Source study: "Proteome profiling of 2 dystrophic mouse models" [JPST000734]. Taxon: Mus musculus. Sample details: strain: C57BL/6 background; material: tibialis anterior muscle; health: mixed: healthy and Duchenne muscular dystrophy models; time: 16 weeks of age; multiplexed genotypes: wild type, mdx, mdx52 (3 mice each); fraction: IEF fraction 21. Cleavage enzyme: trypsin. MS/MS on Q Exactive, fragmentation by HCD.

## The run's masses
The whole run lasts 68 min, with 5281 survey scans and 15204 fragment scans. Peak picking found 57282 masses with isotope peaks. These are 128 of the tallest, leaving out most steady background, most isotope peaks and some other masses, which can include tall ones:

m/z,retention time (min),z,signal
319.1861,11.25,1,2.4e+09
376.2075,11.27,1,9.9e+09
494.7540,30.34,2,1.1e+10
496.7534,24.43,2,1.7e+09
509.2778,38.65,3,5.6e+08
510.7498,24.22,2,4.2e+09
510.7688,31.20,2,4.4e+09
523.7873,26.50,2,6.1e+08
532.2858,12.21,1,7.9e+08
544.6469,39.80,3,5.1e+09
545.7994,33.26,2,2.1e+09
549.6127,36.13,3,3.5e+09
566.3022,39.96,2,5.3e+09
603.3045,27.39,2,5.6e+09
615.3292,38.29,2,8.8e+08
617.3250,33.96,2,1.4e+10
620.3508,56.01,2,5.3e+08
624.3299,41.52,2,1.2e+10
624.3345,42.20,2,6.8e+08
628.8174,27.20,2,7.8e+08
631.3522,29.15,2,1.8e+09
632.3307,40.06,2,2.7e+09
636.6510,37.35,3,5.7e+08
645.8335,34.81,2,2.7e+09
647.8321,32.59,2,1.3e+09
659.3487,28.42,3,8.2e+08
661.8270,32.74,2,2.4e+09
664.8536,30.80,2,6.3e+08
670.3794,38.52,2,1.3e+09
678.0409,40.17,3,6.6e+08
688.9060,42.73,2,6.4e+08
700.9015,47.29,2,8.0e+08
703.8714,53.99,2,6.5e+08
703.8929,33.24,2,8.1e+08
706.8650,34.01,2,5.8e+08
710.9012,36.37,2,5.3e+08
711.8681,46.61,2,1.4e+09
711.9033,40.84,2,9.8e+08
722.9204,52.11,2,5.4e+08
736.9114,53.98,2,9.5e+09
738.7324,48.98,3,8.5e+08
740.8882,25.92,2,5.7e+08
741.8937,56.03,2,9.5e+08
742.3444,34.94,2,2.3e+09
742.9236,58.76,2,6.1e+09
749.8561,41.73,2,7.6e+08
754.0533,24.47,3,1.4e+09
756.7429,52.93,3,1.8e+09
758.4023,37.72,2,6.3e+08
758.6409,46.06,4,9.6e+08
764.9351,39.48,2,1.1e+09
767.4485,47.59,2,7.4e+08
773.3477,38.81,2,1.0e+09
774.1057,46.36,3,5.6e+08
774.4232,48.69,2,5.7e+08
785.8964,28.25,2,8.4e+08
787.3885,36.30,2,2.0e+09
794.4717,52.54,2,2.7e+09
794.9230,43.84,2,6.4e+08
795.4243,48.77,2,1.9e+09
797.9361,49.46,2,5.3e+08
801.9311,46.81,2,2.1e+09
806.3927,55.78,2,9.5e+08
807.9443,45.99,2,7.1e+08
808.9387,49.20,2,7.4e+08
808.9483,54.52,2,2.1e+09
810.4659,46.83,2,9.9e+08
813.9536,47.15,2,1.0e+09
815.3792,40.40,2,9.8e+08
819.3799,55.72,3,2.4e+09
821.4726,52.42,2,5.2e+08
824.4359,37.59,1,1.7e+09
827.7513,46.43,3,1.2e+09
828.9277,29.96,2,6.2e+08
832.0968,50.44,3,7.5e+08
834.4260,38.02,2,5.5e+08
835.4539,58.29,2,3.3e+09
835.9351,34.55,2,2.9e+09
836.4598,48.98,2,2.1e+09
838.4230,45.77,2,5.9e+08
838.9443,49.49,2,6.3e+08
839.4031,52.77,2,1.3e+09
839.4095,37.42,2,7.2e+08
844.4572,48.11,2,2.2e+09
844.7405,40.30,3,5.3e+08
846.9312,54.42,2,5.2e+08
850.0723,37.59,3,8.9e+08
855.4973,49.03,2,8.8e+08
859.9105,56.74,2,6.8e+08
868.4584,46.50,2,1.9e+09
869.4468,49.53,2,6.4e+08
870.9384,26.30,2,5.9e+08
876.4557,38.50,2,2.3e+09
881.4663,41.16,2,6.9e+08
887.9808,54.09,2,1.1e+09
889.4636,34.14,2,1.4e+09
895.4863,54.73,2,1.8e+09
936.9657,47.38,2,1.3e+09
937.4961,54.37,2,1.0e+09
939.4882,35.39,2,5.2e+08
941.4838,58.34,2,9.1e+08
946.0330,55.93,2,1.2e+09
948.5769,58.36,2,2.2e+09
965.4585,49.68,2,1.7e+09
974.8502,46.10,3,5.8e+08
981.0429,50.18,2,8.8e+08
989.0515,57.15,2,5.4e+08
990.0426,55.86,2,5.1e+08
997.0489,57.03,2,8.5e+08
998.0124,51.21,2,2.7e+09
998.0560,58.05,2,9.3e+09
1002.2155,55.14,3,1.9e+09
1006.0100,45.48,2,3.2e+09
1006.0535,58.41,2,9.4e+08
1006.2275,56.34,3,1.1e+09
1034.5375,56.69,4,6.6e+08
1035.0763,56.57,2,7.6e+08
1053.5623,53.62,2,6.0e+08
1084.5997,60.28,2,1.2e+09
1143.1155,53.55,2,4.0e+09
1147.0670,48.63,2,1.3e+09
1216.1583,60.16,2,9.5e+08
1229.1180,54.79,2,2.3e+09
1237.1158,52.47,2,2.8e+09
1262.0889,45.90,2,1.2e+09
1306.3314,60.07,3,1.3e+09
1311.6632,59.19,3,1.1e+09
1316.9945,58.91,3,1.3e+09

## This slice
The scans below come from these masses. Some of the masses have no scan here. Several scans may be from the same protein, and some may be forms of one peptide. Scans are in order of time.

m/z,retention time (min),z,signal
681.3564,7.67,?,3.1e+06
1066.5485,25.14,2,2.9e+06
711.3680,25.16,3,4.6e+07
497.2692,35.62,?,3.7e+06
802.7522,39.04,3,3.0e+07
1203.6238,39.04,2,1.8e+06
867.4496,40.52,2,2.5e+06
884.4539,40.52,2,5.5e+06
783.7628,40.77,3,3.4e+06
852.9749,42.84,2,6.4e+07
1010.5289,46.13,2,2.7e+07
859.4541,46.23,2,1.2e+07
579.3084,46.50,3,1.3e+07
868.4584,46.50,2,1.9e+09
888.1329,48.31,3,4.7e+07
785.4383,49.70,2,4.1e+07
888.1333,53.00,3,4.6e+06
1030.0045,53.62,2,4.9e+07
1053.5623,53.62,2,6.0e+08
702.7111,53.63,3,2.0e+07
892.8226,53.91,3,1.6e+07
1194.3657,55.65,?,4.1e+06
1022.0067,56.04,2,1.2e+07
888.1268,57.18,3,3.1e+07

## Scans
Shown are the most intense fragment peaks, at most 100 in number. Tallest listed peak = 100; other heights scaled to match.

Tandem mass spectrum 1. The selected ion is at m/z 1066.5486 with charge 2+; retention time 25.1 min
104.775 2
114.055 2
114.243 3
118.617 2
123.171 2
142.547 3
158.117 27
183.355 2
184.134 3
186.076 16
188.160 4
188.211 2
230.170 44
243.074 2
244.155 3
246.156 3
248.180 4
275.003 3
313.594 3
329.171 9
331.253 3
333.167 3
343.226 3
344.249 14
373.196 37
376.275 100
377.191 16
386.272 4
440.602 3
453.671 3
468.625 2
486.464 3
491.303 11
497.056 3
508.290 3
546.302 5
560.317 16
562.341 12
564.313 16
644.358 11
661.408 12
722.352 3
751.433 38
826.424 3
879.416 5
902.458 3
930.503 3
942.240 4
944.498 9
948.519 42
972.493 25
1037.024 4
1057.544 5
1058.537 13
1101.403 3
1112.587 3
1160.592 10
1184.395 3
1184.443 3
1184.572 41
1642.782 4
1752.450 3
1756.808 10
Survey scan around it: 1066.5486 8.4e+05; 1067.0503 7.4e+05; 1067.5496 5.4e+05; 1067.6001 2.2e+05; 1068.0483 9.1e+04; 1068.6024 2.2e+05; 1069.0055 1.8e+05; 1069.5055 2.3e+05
What each peak is: y1 +K(+229.16) 376.275, y2 +D 491.303, y3 +A 562.341, y4 +V 661.408, y7 +GTE 948.519, y9 +PD 1160.592, b1 +(+229.16)-R 386.272, b3 +EE 644.358, b6 +QAE 972.493, b8 +PD 1184.572, b14 1756.808, y7-H2O 930.503, b5-NH3 826.424, a6 944.498, p-H2O(2+) 1057.544, whole tag 230.170
Call: (+229.16)-REEQAEPDGTEVADK(+229.16) - confident

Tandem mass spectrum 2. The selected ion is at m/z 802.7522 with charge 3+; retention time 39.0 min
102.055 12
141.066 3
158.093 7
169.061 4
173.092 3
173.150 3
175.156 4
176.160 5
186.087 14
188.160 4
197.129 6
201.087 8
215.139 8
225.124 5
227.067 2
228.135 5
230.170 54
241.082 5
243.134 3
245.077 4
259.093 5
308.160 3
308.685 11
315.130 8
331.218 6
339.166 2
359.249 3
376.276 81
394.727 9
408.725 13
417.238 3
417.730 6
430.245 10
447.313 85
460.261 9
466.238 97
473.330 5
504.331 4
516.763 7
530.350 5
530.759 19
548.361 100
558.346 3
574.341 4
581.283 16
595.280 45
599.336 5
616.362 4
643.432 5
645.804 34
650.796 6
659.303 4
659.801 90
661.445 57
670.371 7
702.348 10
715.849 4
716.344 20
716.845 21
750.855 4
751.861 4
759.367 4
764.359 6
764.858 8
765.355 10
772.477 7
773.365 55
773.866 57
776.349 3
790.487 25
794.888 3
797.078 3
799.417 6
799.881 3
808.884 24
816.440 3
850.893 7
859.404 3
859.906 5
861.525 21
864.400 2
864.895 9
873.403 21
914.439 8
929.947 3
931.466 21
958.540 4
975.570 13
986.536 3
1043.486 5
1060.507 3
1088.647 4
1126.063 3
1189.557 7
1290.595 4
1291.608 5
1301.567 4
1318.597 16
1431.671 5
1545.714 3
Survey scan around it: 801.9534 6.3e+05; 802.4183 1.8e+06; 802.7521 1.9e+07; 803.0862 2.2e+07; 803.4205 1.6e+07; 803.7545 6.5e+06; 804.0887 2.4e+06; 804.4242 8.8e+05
What each peak is: y1 +K(+229.16) 376.276, y2 +A 447.313, y3 +T 548.361, y4 +L 661.445, y5 +E 790.487, y6 +A 861.525, y7 +N 975.570, y8 +I 1088.647, b1 +(+229.16)-T 331.218, b2 +E 460.261, b3 +R 616.362, b3(2+) 308.685, b5 +AE 816.440, b5(2+) 408.725, b6 +D 931.466, b6(2+) 466.238, b7 +E 1060.507, b7(2+) 530.759, b8 +E 1189.557, b8(2+) 595.280, b9 +E 1318.597, b9(2+) 659.801, b10 +I 1431.671, b10(2+) 716.344, b11 +N 1545.714, b11(2+) 773.365, b12(2+) +A 808.884, b13(2+) +E 873.403, b14(2+) +L 929.947, y1-NH3 359.249, y3-H2O 530.350, y4-H2O 643.432, y5-H2O 772.477, y7-NH3 958.540, b3-NH3 599.336, b4-NH3 670.371, b5-NH3 799.417, b6-NH3 914.439, b7-NH3 1043.486, b9-NH3 1301.567, b9-H2O(2+) 650.796, b11-H2O(2+) 764.359, b11-NH3(2+) 764.858, b12-H2O(2+) 799.881, b13-H2O(2+) 864.400, b13-NH3(2+) 864.895, a9 1290.595, p-NH3(3+) 797.078, internal-NA-CO 158.093, internal-TA 173.092, internal-NA 186.087, internal-LT-H2O 197.129, internal-AE 201.087, internal-LT 215.139, internal-EI-H2O 225.124, internal-ED-H2O 227.067, internal-IN 228.135, internal-EE-H2O 241.082, internal-EI 243.134, internal-ED 245.077, internal-EE 259.093, internal-NAE 315.130, imm E 102.055, whole tag 230.170, b10(2+) isotope 716.845, b11-NH3(2+) isotope 765.355, b11(2+) isotope 773.866, a9 isotope 1291.608
Call: (+229.16)-TERAEDEEEINAELTAK(+229.16) - confident

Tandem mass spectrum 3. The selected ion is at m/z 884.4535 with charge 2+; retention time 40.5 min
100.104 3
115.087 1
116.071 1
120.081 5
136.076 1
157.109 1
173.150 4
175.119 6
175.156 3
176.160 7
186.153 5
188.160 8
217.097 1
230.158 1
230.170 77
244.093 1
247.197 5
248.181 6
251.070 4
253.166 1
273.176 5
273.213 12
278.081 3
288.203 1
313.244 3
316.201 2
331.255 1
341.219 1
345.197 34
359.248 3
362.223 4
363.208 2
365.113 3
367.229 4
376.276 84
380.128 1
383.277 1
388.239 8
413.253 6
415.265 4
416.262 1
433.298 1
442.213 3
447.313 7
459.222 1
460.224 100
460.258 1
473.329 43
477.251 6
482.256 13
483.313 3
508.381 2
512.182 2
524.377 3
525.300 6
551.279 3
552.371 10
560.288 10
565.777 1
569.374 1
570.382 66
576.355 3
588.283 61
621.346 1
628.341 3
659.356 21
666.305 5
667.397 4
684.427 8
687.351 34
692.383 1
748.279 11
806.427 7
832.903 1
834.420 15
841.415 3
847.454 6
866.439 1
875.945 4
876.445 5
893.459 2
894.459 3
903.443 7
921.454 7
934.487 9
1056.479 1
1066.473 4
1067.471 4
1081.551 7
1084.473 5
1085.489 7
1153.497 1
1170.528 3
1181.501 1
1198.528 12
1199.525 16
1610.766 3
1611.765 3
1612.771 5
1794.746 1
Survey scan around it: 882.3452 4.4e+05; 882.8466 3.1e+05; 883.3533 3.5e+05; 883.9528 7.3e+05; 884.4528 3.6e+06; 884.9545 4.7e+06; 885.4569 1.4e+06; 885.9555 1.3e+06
What each peak is: y1 +K(+229.16) 376.276, y2 +P 473.329, y3 +P 570.382, y4 +N 684.427, y5 +M(+31.99) 847.454, y6 +S 934.487, y7 +F 1081.551, b1 +(+229.16)-D 345.197, b2 +D 460.224, b3 +Q 588.283, b4 +V 687.351, b5 +F 834.420, b6 +S 921.454, b7 +M(+31.99) 1084.473, b8 +N 1198.528, y1-NH3 359.248, y3-H2O 552.371, y4-NH3 667.397, b2-H2O 442.213, b6-H2O 903.443, b7-H2O 1066.473, b8-NH3 1181.501, a3 560.288, a4 659.356, a5 806.427, a6 893.459, a8 1170.528, p-NH3(2+) 875.945, internal-DQ 244.093, internal-SM(+31.99) 251.070, internal-M(+31.99)N 278.081, internal-SM(+31.99)N 365.113, internal-FSM(+31.99)N 512.182, imm F 120.081, whole tag 230.170, p-NH3(2+) isotope 876.445, b7-H2O isotope 1067.471, b8 isotope 1199.525
Call: (+229.16)-DDQVFSM(+31.99)NPPK(+229.16) - probable

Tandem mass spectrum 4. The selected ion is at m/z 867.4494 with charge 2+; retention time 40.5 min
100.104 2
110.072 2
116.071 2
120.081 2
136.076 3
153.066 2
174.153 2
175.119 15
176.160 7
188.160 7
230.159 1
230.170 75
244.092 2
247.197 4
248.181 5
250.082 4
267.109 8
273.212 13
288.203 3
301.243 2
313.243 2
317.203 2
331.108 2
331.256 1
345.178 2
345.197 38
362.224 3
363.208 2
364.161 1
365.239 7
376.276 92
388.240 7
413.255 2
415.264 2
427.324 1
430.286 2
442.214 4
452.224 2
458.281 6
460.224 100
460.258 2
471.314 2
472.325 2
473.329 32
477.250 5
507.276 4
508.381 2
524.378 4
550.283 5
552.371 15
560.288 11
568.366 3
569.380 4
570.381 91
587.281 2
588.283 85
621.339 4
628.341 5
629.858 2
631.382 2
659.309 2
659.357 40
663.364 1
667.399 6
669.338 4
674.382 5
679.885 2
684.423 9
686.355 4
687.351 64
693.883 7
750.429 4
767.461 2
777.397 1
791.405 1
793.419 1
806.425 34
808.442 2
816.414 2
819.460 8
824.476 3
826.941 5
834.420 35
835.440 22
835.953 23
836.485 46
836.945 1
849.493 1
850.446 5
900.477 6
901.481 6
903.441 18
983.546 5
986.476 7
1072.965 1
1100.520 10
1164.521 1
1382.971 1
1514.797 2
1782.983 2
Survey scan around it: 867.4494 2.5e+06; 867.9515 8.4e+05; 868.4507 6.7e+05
Against scan 3, the neutral mass is about 34.01 Da lighter. Shared peaks include that scan's b2, b3, b4, b5, y1, y2, y3 and y4. Moved by the same mass: scan 3's b8 to 1164.521, y6 to 900.477.
What each peak is: y1 +K(+229.16) 376.276, y2 +P 473.329, y3 +P 570.381, y4 +N 684.423, y6 +S(-18.01)M(+15.99) 900.477, b1 +(+229.16)-D 345.197, b2 +D 460.224, b3 +Q 588.283, b4 +V 687.351, b5 +F 834.420, b6 +S(-18.01) 903.441, b8 +M(+15.99)N 1164.521, y3-H2O 552.371, y4-NH3 667.399, y5-CH4SO 767.461, y6-CH4SO 836.485, y7-CH4SO 983.546, y10-H2O(2+) 686.355, b2-H2O 442.214, b4-H2O 669.338, b5-H2O 816.414, b7-CH4SO 986.476, b8-CH4SO 1100.520, a1 317.203, a3 560.288, a4 659.357, a5 806.425, internal-DQ 244.092, internal-S(-18.01)M(+15.99)N 331.108, imm F 120.081, whole tag 230.170, y6 isotope 901.481
Call: (+229.16)-DDQVFS(-18.01)M(+15.99)NPPK(+229.16) - probable

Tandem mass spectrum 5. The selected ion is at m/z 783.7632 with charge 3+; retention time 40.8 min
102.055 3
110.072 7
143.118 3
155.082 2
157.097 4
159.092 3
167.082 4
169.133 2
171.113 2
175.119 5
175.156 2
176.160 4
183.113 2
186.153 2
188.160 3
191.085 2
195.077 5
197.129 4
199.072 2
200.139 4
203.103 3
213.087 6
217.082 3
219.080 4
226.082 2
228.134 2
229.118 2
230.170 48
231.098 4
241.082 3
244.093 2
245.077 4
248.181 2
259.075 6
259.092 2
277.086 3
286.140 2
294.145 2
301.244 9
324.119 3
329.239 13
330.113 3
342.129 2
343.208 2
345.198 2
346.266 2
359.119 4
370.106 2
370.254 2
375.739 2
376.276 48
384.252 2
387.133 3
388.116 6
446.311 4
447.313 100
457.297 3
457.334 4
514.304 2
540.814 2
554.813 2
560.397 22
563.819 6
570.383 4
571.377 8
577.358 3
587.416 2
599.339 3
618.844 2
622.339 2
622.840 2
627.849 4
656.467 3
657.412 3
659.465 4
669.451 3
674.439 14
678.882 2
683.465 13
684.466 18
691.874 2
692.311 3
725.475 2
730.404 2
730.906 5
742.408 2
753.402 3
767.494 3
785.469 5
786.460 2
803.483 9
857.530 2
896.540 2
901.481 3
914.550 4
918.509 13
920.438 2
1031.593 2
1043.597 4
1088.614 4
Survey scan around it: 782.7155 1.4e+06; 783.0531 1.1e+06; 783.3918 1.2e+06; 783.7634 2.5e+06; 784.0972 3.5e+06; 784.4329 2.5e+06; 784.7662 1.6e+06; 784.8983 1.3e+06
What each peak is: y1 +K(+229.16) 376.276, y2 +A 447.313, y3 +I 560.397, y4 +N 674.439, y5 +E 803.483, y6 +D 918.509, y7 +L 1031.593, y8 +G 1088.614, b2 +VK(+229.16) 457.334, b3 +N 571.377, b4 +L 684.466, b6 +TE 914.550, b7 +E 1043.597, y4-NH3 657.412, y5-H2O 785.469, y5-NH3 786.460, y6-NH3 901.481, b5-H2O 767.494, b5-H2O(2+) 384.252, b6-H2O 896.540, a4 656.467, internal-GL-CO 143.118, internal-GL 171.113, internal-M(+15.99)A-CO 191.085, internal-NL-CO 200.139, internal-TE-CO 203.103, internal-TE-H2O 213.087, internal-DE-CO 217.082, internal-M(+15.99)A 219.080, internal-EN-H2O 226.082, internal-NL 228.134, internal-LD 229.118, internal-TE 231.098, internal-EE-H2O 241.082, internal-EN 244.093, internal-DE 245.077, internal-EM(+15.99)-H2O 259.075, internal-EE 259.092, internal-EM(+15.99) 277.086, internal-GLD 286.140, internal-DEN 359.119, imm E 102.055, whole tag 230.170
Call: VK(+229.16)NLTEEM(+15.99)AGLDENIAK(+229.16) - confident

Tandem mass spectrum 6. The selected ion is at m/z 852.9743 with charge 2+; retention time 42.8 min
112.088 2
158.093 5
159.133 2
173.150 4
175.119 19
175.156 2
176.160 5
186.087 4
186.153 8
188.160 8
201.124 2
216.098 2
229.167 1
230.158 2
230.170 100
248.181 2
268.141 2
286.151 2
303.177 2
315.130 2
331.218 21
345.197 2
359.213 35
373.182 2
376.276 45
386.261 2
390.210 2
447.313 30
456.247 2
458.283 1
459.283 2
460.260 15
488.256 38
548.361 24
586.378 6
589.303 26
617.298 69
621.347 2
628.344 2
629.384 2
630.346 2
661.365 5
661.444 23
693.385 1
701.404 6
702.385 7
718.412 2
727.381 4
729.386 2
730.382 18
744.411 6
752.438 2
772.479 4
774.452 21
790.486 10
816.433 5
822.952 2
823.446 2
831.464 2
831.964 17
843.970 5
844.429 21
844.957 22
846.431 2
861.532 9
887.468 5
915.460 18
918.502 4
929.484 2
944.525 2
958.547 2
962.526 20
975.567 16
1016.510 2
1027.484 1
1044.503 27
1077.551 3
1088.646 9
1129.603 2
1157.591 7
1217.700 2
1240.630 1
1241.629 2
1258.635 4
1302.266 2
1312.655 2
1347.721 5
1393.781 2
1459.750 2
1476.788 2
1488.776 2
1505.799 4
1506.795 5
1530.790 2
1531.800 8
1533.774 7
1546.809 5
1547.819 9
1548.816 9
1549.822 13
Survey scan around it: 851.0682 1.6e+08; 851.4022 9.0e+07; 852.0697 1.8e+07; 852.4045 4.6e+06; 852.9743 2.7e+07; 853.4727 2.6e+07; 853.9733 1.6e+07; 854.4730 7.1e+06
Compared with scan 2, this peptide measures about 701.30 Da lighter. Recurring here: scan 2's y1, y2, y3, y4, y5, y6, y7 and y8. Shifted by that mass: that scan's b7 to 359.213 (b1 here), b8 to 488.256 (b2 here), b9 to 617.298 (b3 here), b10 to 730.382 (b4 here), b11 to 844.429 (b5 here).
What each peak is: y1 +K(+229.16) 376.276, y2 +A 447.313, y3 +T 548.361, y4 +L 661.444, y5 +E 790.486, y6 +A 861.532, y7 +N 975.567, y8 +I 1088.646, y9 +E 1217.700, b1 +(+229.16)-E 359.213, b2 +E 488.256, b3 +E 617.298, b4 +I 730.382, b5 +N 844.429, b6 +A 915.460, b7 +E 1044.503, b8 +L 1157.591, b9 +T 1258.635, y5-H2O 772.479, y7-NH3 958.547, b7-NH3 1027.484, b9-H2O 1240.630, b10-NH3 1312.655, a1 331.218, a2 460.260, a3 589.303, a4 702.385, a5 816.433, a6 887.468, a7 1016.510, p-H2O(2+) 843.970, internal-NA-CO 158.093, internal-NA 186.087, internal-NAE 315.130, whole tag 230.170, b9-H2O isotope 1241.629
Call: (+229.16)-EEEINAELTAK(+229.16) - confident

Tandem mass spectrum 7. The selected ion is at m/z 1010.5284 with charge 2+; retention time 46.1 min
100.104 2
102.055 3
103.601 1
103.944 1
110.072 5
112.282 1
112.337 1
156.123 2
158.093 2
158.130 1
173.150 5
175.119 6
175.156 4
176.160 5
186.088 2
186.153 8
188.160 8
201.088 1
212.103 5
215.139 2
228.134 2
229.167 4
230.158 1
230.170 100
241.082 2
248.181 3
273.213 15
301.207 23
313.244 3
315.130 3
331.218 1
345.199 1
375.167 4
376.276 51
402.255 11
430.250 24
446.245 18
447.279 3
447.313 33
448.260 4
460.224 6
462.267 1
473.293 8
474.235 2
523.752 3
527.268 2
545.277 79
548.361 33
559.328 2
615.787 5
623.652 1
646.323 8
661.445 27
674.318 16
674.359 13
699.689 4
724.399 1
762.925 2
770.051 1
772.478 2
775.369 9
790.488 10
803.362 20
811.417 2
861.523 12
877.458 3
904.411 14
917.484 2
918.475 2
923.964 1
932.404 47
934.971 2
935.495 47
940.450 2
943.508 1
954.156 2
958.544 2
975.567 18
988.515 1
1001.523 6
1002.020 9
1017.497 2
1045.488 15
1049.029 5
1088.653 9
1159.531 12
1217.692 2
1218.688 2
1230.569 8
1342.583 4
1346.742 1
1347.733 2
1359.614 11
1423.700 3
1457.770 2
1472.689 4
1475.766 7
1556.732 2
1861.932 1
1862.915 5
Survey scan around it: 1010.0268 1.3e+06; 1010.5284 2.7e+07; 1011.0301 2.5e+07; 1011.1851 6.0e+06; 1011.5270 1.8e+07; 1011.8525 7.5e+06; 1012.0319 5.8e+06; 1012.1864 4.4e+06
Relative to scan 6, this peptide measures about 315.11 Da heavier. Recurring here: scan 6's y2, y3, y4, y5, y6, y7, y8 and y9. Moved by the same mass: scan 6's b1 to 674.318 (b4 here), b2 to 803.362 (b5 here), b3 to 932.404 (b6 here), b4 to 1045.488 (b7 here), b5 to 1159.531 (b8 here).
What each peak is: y1 +K(+229.16) 376.276, y2 +A 447.313, y3 +T 548.361, y4 +L 661.445, y5 +E 790.488, y6 +A 861.523, y7 +N 975.567, y8 +I 1088.653, y9 +E 1217.692, y10 +E 1346.742, y11 +E 1475.766, b1 +(+229.16)-A 301.207, b2 +E 430.250, b3 +D 545.277, b4 +E 674.318, b5 +E 803.362, b6 +E 932.404, b7 +I 1045.488, b8 +N 1159.531, b9 +A 1230.569, b10 +E 1359.614, b11 +L 1472.689, y5-H2O 772.478, y7-NH3 958.544, y11-H2O 1457.770, b3-H2O 527.268, b10-NH3 1342.583, a1 273.213, a2 402.255, a4 646.323, a5 775.369, a6 904.411, a7 1017.497, p-H2O(2+) 1001.523, p-NH3(2+) 1002.020, internal-NA-CO 158.093, internal-NA 186.088, internal-AE 201.088, internal-LT 215.139, internal-IN 228.134, internal-NAE 315.130, imm E 102.055, whole tag 230.170, y9 isotope 1218.688
Call: (+229.16)-AEDEEEINAELTAK(+229.16) - confident

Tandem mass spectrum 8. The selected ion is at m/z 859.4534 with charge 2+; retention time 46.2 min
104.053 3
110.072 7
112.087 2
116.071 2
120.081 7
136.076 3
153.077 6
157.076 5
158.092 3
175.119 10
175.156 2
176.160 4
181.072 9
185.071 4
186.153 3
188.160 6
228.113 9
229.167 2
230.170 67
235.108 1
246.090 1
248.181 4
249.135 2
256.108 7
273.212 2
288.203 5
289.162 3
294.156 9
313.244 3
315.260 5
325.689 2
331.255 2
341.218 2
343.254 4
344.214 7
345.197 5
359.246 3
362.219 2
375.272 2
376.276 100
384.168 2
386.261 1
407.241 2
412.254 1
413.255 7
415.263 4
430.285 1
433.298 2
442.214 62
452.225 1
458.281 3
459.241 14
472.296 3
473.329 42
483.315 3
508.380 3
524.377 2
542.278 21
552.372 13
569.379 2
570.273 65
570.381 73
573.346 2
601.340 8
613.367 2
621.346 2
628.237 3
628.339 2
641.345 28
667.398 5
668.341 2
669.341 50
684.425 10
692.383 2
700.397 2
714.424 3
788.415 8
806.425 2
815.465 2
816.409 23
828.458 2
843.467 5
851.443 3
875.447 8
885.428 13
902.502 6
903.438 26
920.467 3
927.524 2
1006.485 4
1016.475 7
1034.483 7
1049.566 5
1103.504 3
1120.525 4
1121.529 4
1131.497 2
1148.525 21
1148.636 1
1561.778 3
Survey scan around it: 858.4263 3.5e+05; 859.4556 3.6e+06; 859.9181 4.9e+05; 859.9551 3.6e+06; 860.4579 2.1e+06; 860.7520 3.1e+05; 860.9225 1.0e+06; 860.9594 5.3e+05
Against scan 4, this peptide measures about 15.99 Da lighter. Shared peaks include scan 4's b1, b6, y1, y2, y3 and y4. Moved by the same mass: that scan's b8 to 1148.525.
What each peak is: y1 +K(+229.16) 376.276, y2 +P 473.329, y3 +P 570.381, y4 +N 684.425, y5 +M 815.465, y6 +S 902.502, y7 +F 1049.566, y8 +V 1148.636, b1 +(+229.16)-D 345.197, b2 +D(-18.01) 442.214, b3 +Q 570.273, b4 +V 669.341, b5 +F 816.409, b6 +S 903.438, b7 +M 1034.483, b8 +N 1148.525, y1-NH3 359.246, y3-H2O 552.372, y4-NH3 667.398, b6-H2O 885.428, b7-H2O 1016.475, b8-NH3 1131.497, a3 542.278, a4 641.345, a5 788.415, a6 875.447, a7 1006.485, a8 1120.525, internal-FS 235.108, internal-MN 246.090, imm M 104.053, imm F 120.081, whole tag 230.170, a8 isotope 1121.529
Call: (+229.16)-DD(-18.01)QVFSMNPPK(+229.16) - probable

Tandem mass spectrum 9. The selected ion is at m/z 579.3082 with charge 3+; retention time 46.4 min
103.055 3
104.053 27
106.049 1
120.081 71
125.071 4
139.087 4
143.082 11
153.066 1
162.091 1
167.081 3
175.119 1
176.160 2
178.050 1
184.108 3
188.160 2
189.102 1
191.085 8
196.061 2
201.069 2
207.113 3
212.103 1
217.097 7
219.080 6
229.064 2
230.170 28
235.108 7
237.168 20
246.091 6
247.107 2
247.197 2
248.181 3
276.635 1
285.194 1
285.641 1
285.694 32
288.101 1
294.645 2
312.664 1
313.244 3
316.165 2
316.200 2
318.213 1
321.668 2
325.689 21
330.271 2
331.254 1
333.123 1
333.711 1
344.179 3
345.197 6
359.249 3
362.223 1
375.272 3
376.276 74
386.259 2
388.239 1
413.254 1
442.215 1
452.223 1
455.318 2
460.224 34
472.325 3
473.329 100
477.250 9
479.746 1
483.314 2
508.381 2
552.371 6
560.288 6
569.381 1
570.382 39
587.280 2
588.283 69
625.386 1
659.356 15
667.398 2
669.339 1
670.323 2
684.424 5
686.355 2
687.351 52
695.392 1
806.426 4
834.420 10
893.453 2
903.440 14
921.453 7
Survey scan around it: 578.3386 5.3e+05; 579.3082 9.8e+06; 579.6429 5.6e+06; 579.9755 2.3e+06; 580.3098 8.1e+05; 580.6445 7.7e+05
Against scan 8, the neutral mass is about 18.01 Da heavier. Recurring here: that scan's b1, y1, y2, y3 and y4. Moved by the same mass: that scan's b2 to 460.224, b3 to 588.283, b4 to 687.351, b5 to 834.420, b6 to 921.453.
What each peak is: y1 +K(+229.16) 376.276, y2 +P 473.329, y2(2+) 237.168, y3 +P 570.382, y3(2+) 285.694, y4 +N 684.424, b1 +(+229.16)-D 345.197, b2 +D 460.224, b3 +Q 588.283, b4 +V 687.351, b5 +F 834.420, b6 +S 921.453, y1-NH3 359.249, y2-H2O 455.318, y3-H2O 552.371, y4-NH3 667.398, b2-H2O 442.215, b4-H2O 669.339, b4-NH3 670.323, b6-H2O 903.440, a3 560.288, a4 659.356, a5 806.426, a6 893.453, internal-NP-CO 184.108, internal-SM-CO 191.085, internal-SM-H2O 201.069, internal-FS-CO 207.113, internal-NP 212.103, internal-FS-H2O 217.097, internal-SM 219.080, internal-FS 235.108, internal-MN 246.091, internal-SMN 333.123, imm M 104.053, imm F 120.081, whole tag 230.170
Call: (+229.16)-DDQVFSMNPPK(+229.16) - confident

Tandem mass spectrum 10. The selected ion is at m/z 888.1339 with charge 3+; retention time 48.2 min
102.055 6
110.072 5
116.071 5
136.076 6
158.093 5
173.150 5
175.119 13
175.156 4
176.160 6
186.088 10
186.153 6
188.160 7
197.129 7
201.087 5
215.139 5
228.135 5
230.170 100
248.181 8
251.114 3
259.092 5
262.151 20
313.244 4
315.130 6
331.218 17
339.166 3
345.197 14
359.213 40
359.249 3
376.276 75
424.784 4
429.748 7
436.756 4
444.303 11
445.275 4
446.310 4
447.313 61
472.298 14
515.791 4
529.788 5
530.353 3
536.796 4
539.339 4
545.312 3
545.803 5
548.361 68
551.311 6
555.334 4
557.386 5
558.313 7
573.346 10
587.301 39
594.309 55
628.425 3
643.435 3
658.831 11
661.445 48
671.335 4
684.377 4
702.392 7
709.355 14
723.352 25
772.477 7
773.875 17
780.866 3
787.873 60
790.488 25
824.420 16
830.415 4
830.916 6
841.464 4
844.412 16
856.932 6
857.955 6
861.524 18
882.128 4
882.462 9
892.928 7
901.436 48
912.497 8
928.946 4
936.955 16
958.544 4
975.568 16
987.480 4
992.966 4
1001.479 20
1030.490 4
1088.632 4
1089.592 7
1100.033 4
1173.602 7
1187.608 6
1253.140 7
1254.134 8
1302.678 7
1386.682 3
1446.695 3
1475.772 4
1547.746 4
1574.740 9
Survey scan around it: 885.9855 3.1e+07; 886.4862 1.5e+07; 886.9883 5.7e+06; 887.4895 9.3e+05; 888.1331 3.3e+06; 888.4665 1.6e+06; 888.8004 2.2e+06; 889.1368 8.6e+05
What each peak is: nothing assigned
Call: unidentified

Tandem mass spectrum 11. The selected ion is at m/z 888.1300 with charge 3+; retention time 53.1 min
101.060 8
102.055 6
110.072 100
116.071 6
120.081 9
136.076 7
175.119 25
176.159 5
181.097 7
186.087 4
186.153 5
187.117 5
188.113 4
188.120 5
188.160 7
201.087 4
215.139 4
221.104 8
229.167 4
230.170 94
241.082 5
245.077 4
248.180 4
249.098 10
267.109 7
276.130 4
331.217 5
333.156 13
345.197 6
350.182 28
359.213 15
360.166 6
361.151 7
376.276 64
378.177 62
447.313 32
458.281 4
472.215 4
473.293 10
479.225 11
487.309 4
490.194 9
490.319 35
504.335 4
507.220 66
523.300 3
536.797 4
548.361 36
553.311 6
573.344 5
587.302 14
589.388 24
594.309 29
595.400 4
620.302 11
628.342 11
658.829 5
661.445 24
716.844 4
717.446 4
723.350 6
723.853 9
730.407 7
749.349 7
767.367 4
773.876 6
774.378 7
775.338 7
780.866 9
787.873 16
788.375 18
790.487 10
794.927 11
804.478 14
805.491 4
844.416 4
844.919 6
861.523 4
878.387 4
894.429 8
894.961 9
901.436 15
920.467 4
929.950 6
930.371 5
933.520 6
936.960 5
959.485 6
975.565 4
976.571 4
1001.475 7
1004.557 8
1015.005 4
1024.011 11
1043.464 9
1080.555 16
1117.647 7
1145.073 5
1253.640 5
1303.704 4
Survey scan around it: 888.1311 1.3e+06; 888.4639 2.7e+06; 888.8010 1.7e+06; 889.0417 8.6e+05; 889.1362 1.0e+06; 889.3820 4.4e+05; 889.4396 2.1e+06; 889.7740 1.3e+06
What each peak is: y1 +K(+229.16) 376.276, y2 +A 447.313, y3 +T 548.361, y4 +L 661.445, y5 +E 790.487, y6 +A 861.523, y7 +N 975.565, b1 +(+229.16)-E 359.213, b3 +LT 573.344, b7(2+) 536.797, b8(2+) +D 594.309, b9(2+) +E 658.829, b10(2+) +E 723.350, b11(2+) +E 787.873, b12(2+) +I 844.416, b13(2+) +N 901.436, b14(2+) +A 936.960, b15(2+) +E 1001.475, a1 331.217, imm E 102.055, whole tag 230.170, b10(2+) isotope 723.853, b11(2+) isotope 788.375, b12(2+) isotope 844.919, y7 isotope 976.571
Call: (+229.16)-ELTERAE(+14.02)DEEEINAELTAK(+229.16) - possible; (+229.16)-ELTE(+14.02)RAEDEEEINAELTAK(+229.16) - possible; (+229.16)-ELTER(+14.02)AEDEEEINAELTAK(+229.16) - unlikely
The fragments leave the site open.

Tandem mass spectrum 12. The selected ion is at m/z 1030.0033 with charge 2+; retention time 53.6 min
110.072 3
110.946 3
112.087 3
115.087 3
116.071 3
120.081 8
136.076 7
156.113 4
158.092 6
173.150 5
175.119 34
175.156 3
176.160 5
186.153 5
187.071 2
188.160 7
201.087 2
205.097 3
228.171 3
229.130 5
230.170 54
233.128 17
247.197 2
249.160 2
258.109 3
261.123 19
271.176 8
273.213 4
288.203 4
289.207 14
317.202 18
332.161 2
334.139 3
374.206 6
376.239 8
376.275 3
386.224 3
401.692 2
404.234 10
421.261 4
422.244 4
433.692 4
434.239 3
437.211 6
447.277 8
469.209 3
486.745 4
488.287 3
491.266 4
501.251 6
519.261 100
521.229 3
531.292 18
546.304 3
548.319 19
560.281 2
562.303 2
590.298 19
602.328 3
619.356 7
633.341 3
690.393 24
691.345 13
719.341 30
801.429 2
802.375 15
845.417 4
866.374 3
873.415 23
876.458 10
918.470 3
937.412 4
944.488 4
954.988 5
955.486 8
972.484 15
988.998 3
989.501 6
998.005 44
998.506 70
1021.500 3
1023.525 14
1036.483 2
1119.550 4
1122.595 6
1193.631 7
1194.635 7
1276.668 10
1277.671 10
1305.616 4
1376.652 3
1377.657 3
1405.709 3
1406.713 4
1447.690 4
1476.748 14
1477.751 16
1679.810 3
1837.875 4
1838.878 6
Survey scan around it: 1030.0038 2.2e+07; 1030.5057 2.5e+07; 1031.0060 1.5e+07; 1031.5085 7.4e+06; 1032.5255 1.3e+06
What each peak is: y1 +R 175.119, y2 +L 288.203, y4 +PY 548.319, y5 +A 619.356, y6 +A 690.393, y8 +GE 876.458, y9 +F 1023.525, y10 +V 1122.595, y11 +A 1193.631, b1 +(+229.16)-S 317.202, b2 +S 404.234, b3 +D 519.261, b4 +A 590.298, b5 +E 719.341, b6 +M(+15.99) 866.374, b7 +A 937.412, b8 +V 1036.483, y1-NH3 158.092, y2-NH3 271.176, y3-NH3 434.239, y4-NH3 531.292, y5-NH3 602.328, y7-H2O 801.429, y12-CH4SO 1276.668, y13-CH4SO 1405.709, y14-CH4SO 1476.748, b2-H2O 386.224, b3-H2O 501.251, b6-CH4SO 802.375, b7-CH4SO 873.415, b8-CH4SO 972.484, b9-CH4SO 1119.550, b11-CH4SO 1305.616, b12-CH4SO 1376.652, b13-CH4SO 1447.690, a1 289.207, a2 376.239, a3 491.266, a4 562.303, a5 691.345, p-CH4SO(2+) 998.005, p-NH3(2+) 1021.500, internal-DA 187.071, internal-AE 201.087, internal-FG 205.097, internal-PY-CO 233.128, internal-GEA 258.109, internal-PY 261.123, internal-APY 332.161, internal-FGE 334.139, internal-PYL 374.206, imm R-NH3 112.087, imm F 120.081, imm Y 136.076, whole tag 230.170, p-CH4SO(2+) isotope 998.506, y11 isotope 1194.635, y12-CH4SO isotope 1277.671, b12-CH4SO isotope 1377.657, y13-CH4SO isotope 1406.713, y14-CH4SO isotope 1477.751
Call: (+229.16)-SSDAEM(+15.99)AVFGEAAPYLR - confident

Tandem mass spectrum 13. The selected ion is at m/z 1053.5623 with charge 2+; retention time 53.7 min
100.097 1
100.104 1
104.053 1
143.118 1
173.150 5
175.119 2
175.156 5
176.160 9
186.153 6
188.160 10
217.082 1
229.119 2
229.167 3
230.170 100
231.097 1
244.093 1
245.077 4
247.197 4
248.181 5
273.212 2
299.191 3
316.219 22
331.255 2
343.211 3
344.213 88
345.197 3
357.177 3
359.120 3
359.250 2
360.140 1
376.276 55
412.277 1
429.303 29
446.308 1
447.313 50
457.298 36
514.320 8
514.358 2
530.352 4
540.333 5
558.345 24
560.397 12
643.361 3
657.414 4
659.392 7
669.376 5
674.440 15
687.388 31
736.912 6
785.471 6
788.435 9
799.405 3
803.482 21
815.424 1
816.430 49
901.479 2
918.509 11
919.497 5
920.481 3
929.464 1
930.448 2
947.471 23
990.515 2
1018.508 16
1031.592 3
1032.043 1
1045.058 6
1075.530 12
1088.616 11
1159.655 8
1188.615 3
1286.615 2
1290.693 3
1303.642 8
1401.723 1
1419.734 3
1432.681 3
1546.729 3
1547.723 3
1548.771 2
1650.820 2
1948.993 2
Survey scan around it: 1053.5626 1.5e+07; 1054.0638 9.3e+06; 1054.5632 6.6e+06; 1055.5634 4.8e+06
Relative to scan 5, this peptide measures about 243.16 Da lighter. Shared peaks include that scan's y1, y2, y3, y4, y5, y6, y7 and y8.
What each peak is: y1 +K(+229.16) 376.276, y2 +A 447.313, y3 +I 560.397, y4 +N 674.440, y5 +E 803.482, y6 +D 918.509, y7 +L 1031.592, y8 +G 1088.616, y9 +A 1159.655, y10 +M 1290.693, y11 +E 1419.734, y12 +E 1548.771, b1 +(+229.16)-N 344.213, b2 +L 457.298, b3 +T 558.345, b4 +E 687.388, b5 +E 816.430, b6 +M 947.471, b7 +A 1018.508, b8 +G 1075.530, b9 +L 1188.615, b10 +D 1303.642, b11 +E 1432.681, b12 +N 1546.729, y1-NH3 359.250, y4-NH3 657.414, y5-H2O 785.471, y6-NH3 901.479, y11-H2O 1401.723, b3-H2O 540.333, b4-H2O 669.376, b5-NH3 799.405, b6-H2O 929.464, b6-NH3 930.448, b10-NH3 1286.615, a1 316.219, a2 429.303, a3 530.352, a4 659.392, a5 788.435, a7 990.515, p-NH3(2+) 1045.058, internal-DE-CO 217.082, internal-LD 229.119, internal-TE 231.097, internal-EN 244.093, internal-DE 245.077, internal-ENI 357.177, internal-DEN 359.120, internal-TEE 360.140, imm M 104.053, whole tag 230.170, b12 isotope 1547.723
Call: (+229.16)-NLTEEMAGLDENIAK(+229.16) - confident

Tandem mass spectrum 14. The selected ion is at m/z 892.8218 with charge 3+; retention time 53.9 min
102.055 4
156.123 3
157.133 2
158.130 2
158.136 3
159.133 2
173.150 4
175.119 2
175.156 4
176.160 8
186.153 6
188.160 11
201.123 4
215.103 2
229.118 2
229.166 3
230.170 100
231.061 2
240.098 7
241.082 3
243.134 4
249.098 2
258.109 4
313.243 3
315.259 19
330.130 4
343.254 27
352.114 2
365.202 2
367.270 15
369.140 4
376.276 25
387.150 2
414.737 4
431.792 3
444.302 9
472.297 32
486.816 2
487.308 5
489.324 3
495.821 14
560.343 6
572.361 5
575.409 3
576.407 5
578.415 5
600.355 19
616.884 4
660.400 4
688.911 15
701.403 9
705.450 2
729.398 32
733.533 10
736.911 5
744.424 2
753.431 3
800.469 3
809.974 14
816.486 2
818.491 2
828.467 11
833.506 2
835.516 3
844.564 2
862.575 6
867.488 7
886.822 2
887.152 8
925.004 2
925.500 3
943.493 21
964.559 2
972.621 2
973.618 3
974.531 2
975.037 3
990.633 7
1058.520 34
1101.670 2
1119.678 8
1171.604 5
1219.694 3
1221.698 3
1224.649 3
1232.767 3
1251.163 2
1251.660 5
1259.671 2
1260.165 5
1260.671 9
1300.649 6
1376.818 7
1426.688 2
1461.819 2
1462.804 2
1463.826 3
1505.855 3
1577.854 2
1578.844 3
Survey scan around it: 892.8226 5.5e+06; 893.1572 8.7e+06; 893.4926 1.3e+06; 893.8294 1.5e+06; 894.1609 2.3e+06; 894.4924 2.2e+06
What each peak is: y1 +K(+229.16) 376.276, y2 +K(+229.16) 733.533, y2(2+) 367.270, y3 +E 862.575, y3(2+) 431.792, y4 +Q 990.633, y4(2+) 495.821, y5 +E 1119.678, y5(2+) 560.343, y6 +L 1232.767, y6(2+) 616.884, y7(2+) +S 660.400, y8 +G 1376.818, y8(2+) 688.911, y9 +E 1505.855, y9(2+) 753.431, y10(2+) +L 809.974, y11(2+) +D 867.488, y12(2+) +D 925.004, y13(2+) +V 974.531, b1 +(+229.16)-L 343.254, b2 +E 472.297, b3 +Q 600.355, b4 +Q(+0.98) 729.398, b5 +V 828.467, b6 +D 943.493, b7 +D 1058.520, b8 +L 1171.604, b9 +E 1300.649, y3-H2O 844.564, y4-H2O 972.621, y4-H2O(2+) 486.816, y4-NH3(2+) 487.308, y5-H2O 1101.670, y9-H2O(2+) 744.424, b11-H2O 1426.688, a1 315.259, a2 444.302, a3 572.361, a4 701.403, a5 800.469, p-H2O(3+) 886.822, p-NH3(3+) 887.152, internal-SL 201.123, internal-VD 215.103, internal-Q(+0.98)V 229.118, internal-DD 231.061, internal-EQ-H2O 240.098, internal-LE 243.134, internal-EQ 258.109, internal-VDD 330.130, internal-EQQ(+0.98)-H2O 369.140, internal-EQQ(+0.98) 387.150, imm E 102.055, whole tag 230.170, y12(2+) isotope 925.500, y13(2+) isotope 975.037
Call: (+229.16)-LEQQ(+0.98)VDDLEGSLEQEK(+229.16)K(+229.16) - confident

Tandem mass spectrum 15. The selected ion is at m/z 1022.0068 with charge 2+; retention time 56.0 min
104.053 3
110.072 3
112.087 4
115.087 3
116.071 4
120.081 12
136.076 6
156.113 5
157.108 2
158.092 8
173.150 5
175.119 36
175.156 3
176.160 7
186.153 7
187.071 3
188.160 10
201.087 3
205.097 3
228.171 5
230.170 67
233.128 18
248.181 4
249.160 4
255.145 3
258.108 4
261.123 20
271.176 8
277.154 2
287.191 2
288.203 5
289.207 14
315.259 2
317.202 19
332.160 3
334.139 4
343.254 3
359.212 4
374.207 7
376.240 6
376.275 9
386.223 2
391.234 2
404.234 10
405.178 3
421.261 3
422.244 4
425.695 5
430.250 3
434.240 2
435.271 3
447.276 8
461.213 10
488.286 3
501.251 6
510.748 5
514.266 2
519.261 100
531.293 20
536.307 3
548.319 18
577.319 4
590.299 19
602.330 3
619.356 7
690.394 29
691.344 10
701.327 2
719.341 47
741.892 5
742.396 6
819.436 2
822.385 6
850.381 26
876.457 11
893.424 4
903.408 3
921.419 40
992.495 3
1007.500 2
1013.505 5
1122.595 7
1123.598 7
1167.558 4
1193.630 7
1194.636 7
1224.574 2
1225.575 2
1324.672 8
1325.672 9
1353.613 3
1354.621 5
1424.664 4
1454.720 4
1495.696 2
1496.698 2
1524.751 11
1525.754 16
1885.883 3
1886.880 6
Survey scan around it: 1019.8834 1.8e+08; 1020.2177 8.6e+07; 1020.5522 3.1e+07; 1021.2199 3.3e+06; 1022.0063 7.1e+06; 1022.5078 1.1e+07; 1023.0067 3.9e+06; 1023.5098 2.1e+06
Against scan 12, this peptide measures about 15.99 Da lighter. The peaks in common include scan 12's y1, y2, y4, y5, y6, y8, y10 and y11. Moved by the same mass: that scan's b6 to 850.381, b7 to 921.419.
What each peak is: y1 +R 175.119, y2 +L 288.203, y4 +PY 548.319, y5 +A 619.356, y6 +A 690.394, y7 +E 819.436, y8 +G 876.457, y10 +VF 1122.595, y11 +A 1193.630, y12 +M 1324.672, y14 +AE 1524.751, b1 +(+229.16)-S 317.202, b2 +S 404.234, b3 +D 519.261, b4 +A 590.299, b5 +E 719.341, b6 +M 850.381, b7 +A 921.419, b9 +VF 1167.558, b10 +G 1224.574, b11 +E 1353.613, b12 +A 1424.664, b13 +A 1495.696, y1-H2O 157.108, y1-NH3 158.092, y2-NH3 271.176, y3-NH3 434.240, y4-NH3 531.293, y5-NH3 602.330, b2-H2O 386.223, b3-H2O 501.251, b5-H2O 701.327, b7-H2O 903.408, a1 289.207, a2 376.240, a5 691.344, a6 822.385, a7 893.424, internal-DA 187.071, internal-AE 201.087, internal-FG 205.097, internal-PY-CO 233.128, internal-YL-CO 249.160, internal-GEA 258.108, internal-PY 261.123, internal-YL 277.154, internal-APY 332.160, internal-FGE 334.139, internal-PYL 374.207, internal-FGEA 405.178, imm M 104.053, imm R-NH3 112.087, imm F 120.081, imm Y 136.076, whole tag 230.170, y10 isotope 1123.598, y11 isotope 1194.636, b10 isotope 1225.575, y12 isotope 1325.672, b11 isotope 1354.621, b13 isotope 1496.698, y14 isotope 1525.754
Call: (+229.16)-SSDAEMAVFGEAAPYLR - confident

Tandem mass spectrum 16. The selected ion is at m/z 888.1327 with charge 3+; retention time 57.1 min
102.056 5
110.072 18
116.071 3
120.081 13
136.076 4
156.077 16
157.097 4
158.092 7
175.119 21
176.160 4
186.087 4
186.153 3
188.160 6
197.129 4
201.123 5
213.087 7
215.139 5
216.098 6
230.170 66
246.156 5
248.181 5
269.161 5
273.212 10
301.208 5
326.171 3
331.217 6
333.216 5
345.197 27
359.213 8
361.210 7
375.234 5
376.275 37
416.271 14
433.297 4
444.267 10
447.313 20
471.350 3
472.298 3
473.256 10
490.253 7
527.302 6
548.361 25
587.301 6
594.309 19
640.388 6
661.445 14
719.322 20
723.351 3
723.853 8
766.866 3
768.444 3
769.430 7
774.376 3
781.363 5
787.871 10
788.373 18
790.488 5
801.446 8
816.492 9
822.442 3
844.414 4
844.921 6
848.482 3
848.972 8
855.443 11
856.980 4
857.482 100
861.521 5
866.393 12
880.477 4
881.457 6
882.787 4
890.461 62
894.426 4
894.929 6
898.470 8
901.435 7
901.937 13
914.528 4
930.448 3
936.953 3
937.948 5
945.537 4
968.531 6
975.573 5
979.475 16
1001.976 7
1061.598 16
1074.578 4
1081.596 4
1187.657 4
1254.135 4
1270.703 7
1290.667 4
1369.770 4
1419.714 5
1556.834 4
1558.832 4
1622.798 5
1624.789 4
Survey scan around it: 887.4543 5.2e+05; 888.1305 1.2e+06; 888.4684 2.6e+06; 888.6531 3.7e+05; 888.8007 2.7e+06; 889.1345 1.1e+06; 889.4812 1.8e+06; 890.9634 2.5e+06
What each peak is: y1 +K(+229.16) 376.275, y2 +A 447.313, y3 +T 548.361, y4 +L 661.445, y5 +E 790.488, y6 +A 861.521, y7 +N 975.573, b1 +(+229.16)-E 359.213, b2 +L 472.298, b8(2+) 594.309, b10(2+) +EE 723.351, b11(2+) +E 787.871, b12(2+) +I 844.414, b13(2+) +N 901.435, b14(2+) +A 936.953, a1 331.217, imm E 102.056, whole tag 230.170, b11(2+) isotope 788.373, b12(2+) isotope 844.921, b13(2+) isotope 901.937
Call: (+229.16)-ELTE(+14.02)RAEDEEEINAELTAK(+229.16) - unlikely; (+229.16)-ELTERAE(+14.02)DEEEINAELTAK(+229.16) - unlikely; (+229.16)-ELTERAEDE(+14.02)EEINAELTAK(+229.16) - unlikely; (+229.16)-ELTERAEDEE(+14.02)EINAELTAK(+229.16) - unlikely
The fragments leave the site open.

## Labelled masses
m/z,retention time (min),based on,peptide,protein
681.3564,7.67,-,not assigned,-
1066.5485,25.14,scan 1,(+229.16)-REEQAEPDGTEVADK(+229.16),Myh4 (or a close relative)
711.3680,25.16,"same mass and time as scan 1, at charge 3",(+229.16)-REEQAEPDGTEVADK(+229.16),Myh4 (or a close relative)
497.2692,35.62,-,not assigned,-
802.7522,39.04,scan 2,(+229.16)-TERAEDEEEINAELTAK(+229.16),Myh4 (or a close relative)
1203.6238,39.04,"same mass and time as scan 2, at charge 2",(+229.16)-TERAEDEEEINAELTAK(+229.16),Myh4 (or a close relative)
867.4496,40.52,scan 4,(+229.16)-DDQVFS(-18.01)M(+15.99)NPPK(+229.16),Myh4
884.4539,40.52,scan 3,(+229.16)-DDQVFSM(+31.99)NPPK(+229.16),Myh4
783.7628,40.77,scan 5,VK(+229.16)NLTEEM(+15.99)AGLDENIAK(+229.16),Myh4 (or a close relative)
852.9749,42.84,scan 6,(+229.16)-EEEINAELTAK(+229.16),Myh4 (or a close relative)
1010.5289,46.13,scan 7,(+229.16)-AEDEEEINAELTAK(+229.16),Myh4 (or a close relative)
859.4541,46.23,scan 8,(+229.16)-DD(-18.01)QVFSMNPPK(+229.16),Myh4
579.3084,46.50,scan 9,(+229.16)-DDQVFSMNPPK(+229.16),Myh4
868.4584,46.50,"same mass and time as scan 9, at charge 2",(+229.16)-DDQVFSMNPPK(+229.16),Myh4
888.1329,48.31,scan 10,not assigned,-
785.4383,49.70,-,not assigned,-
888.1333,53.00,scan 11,(+229.16)-ELTERAE(+14.02)DEEEINAELTAK(+229.16) (only a guess),"Myh4, if the peptide is right"
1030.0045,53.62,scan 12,(+229.16)-SSDAEM(+15.99)AVFGEAAPYLR,Myh4 (or a close relative)
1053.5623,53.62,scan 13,(+229.16)-NLTEEMAGLDENIAK(+229.16),Myh4 (or a close relative)
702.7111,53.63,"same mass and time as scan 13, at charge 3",(+229.16)-NLTEEMAGLDENIAK(+229.16),Myh4 (or a close relative)
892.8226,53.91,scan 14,(+229.16)-LEQQ(+0.98)VDDLEGSLEQEK(+229.16)K(+229.16),Myh4 (or a close relative)
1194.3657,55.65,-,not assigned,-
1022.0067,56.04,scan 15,(+229.16)-SSDAEMAVFGEAAPYLR,Myh4 (or a close relative)
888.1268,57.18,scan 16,(+229.16)-ELTE(+14.02)RAEDEEEINAELTAK(+229.16) (only a guess),"Myh4, if the peptide is right"

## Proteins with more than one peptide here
- Scans 1, 2, 3, 4, 5, 6, 7, 8, 9, 12, 13, 14 and 15: 9 peptides of Myosin-4 (Myh4, Q5SX39). These scans cover residues 2-18, 74-84, 372-386, 927-943, 979-995 and 1031-1047 of its 1939 residues. 8 of the peptides could also come from a close relative. Scans 11 and 16 may belong here too.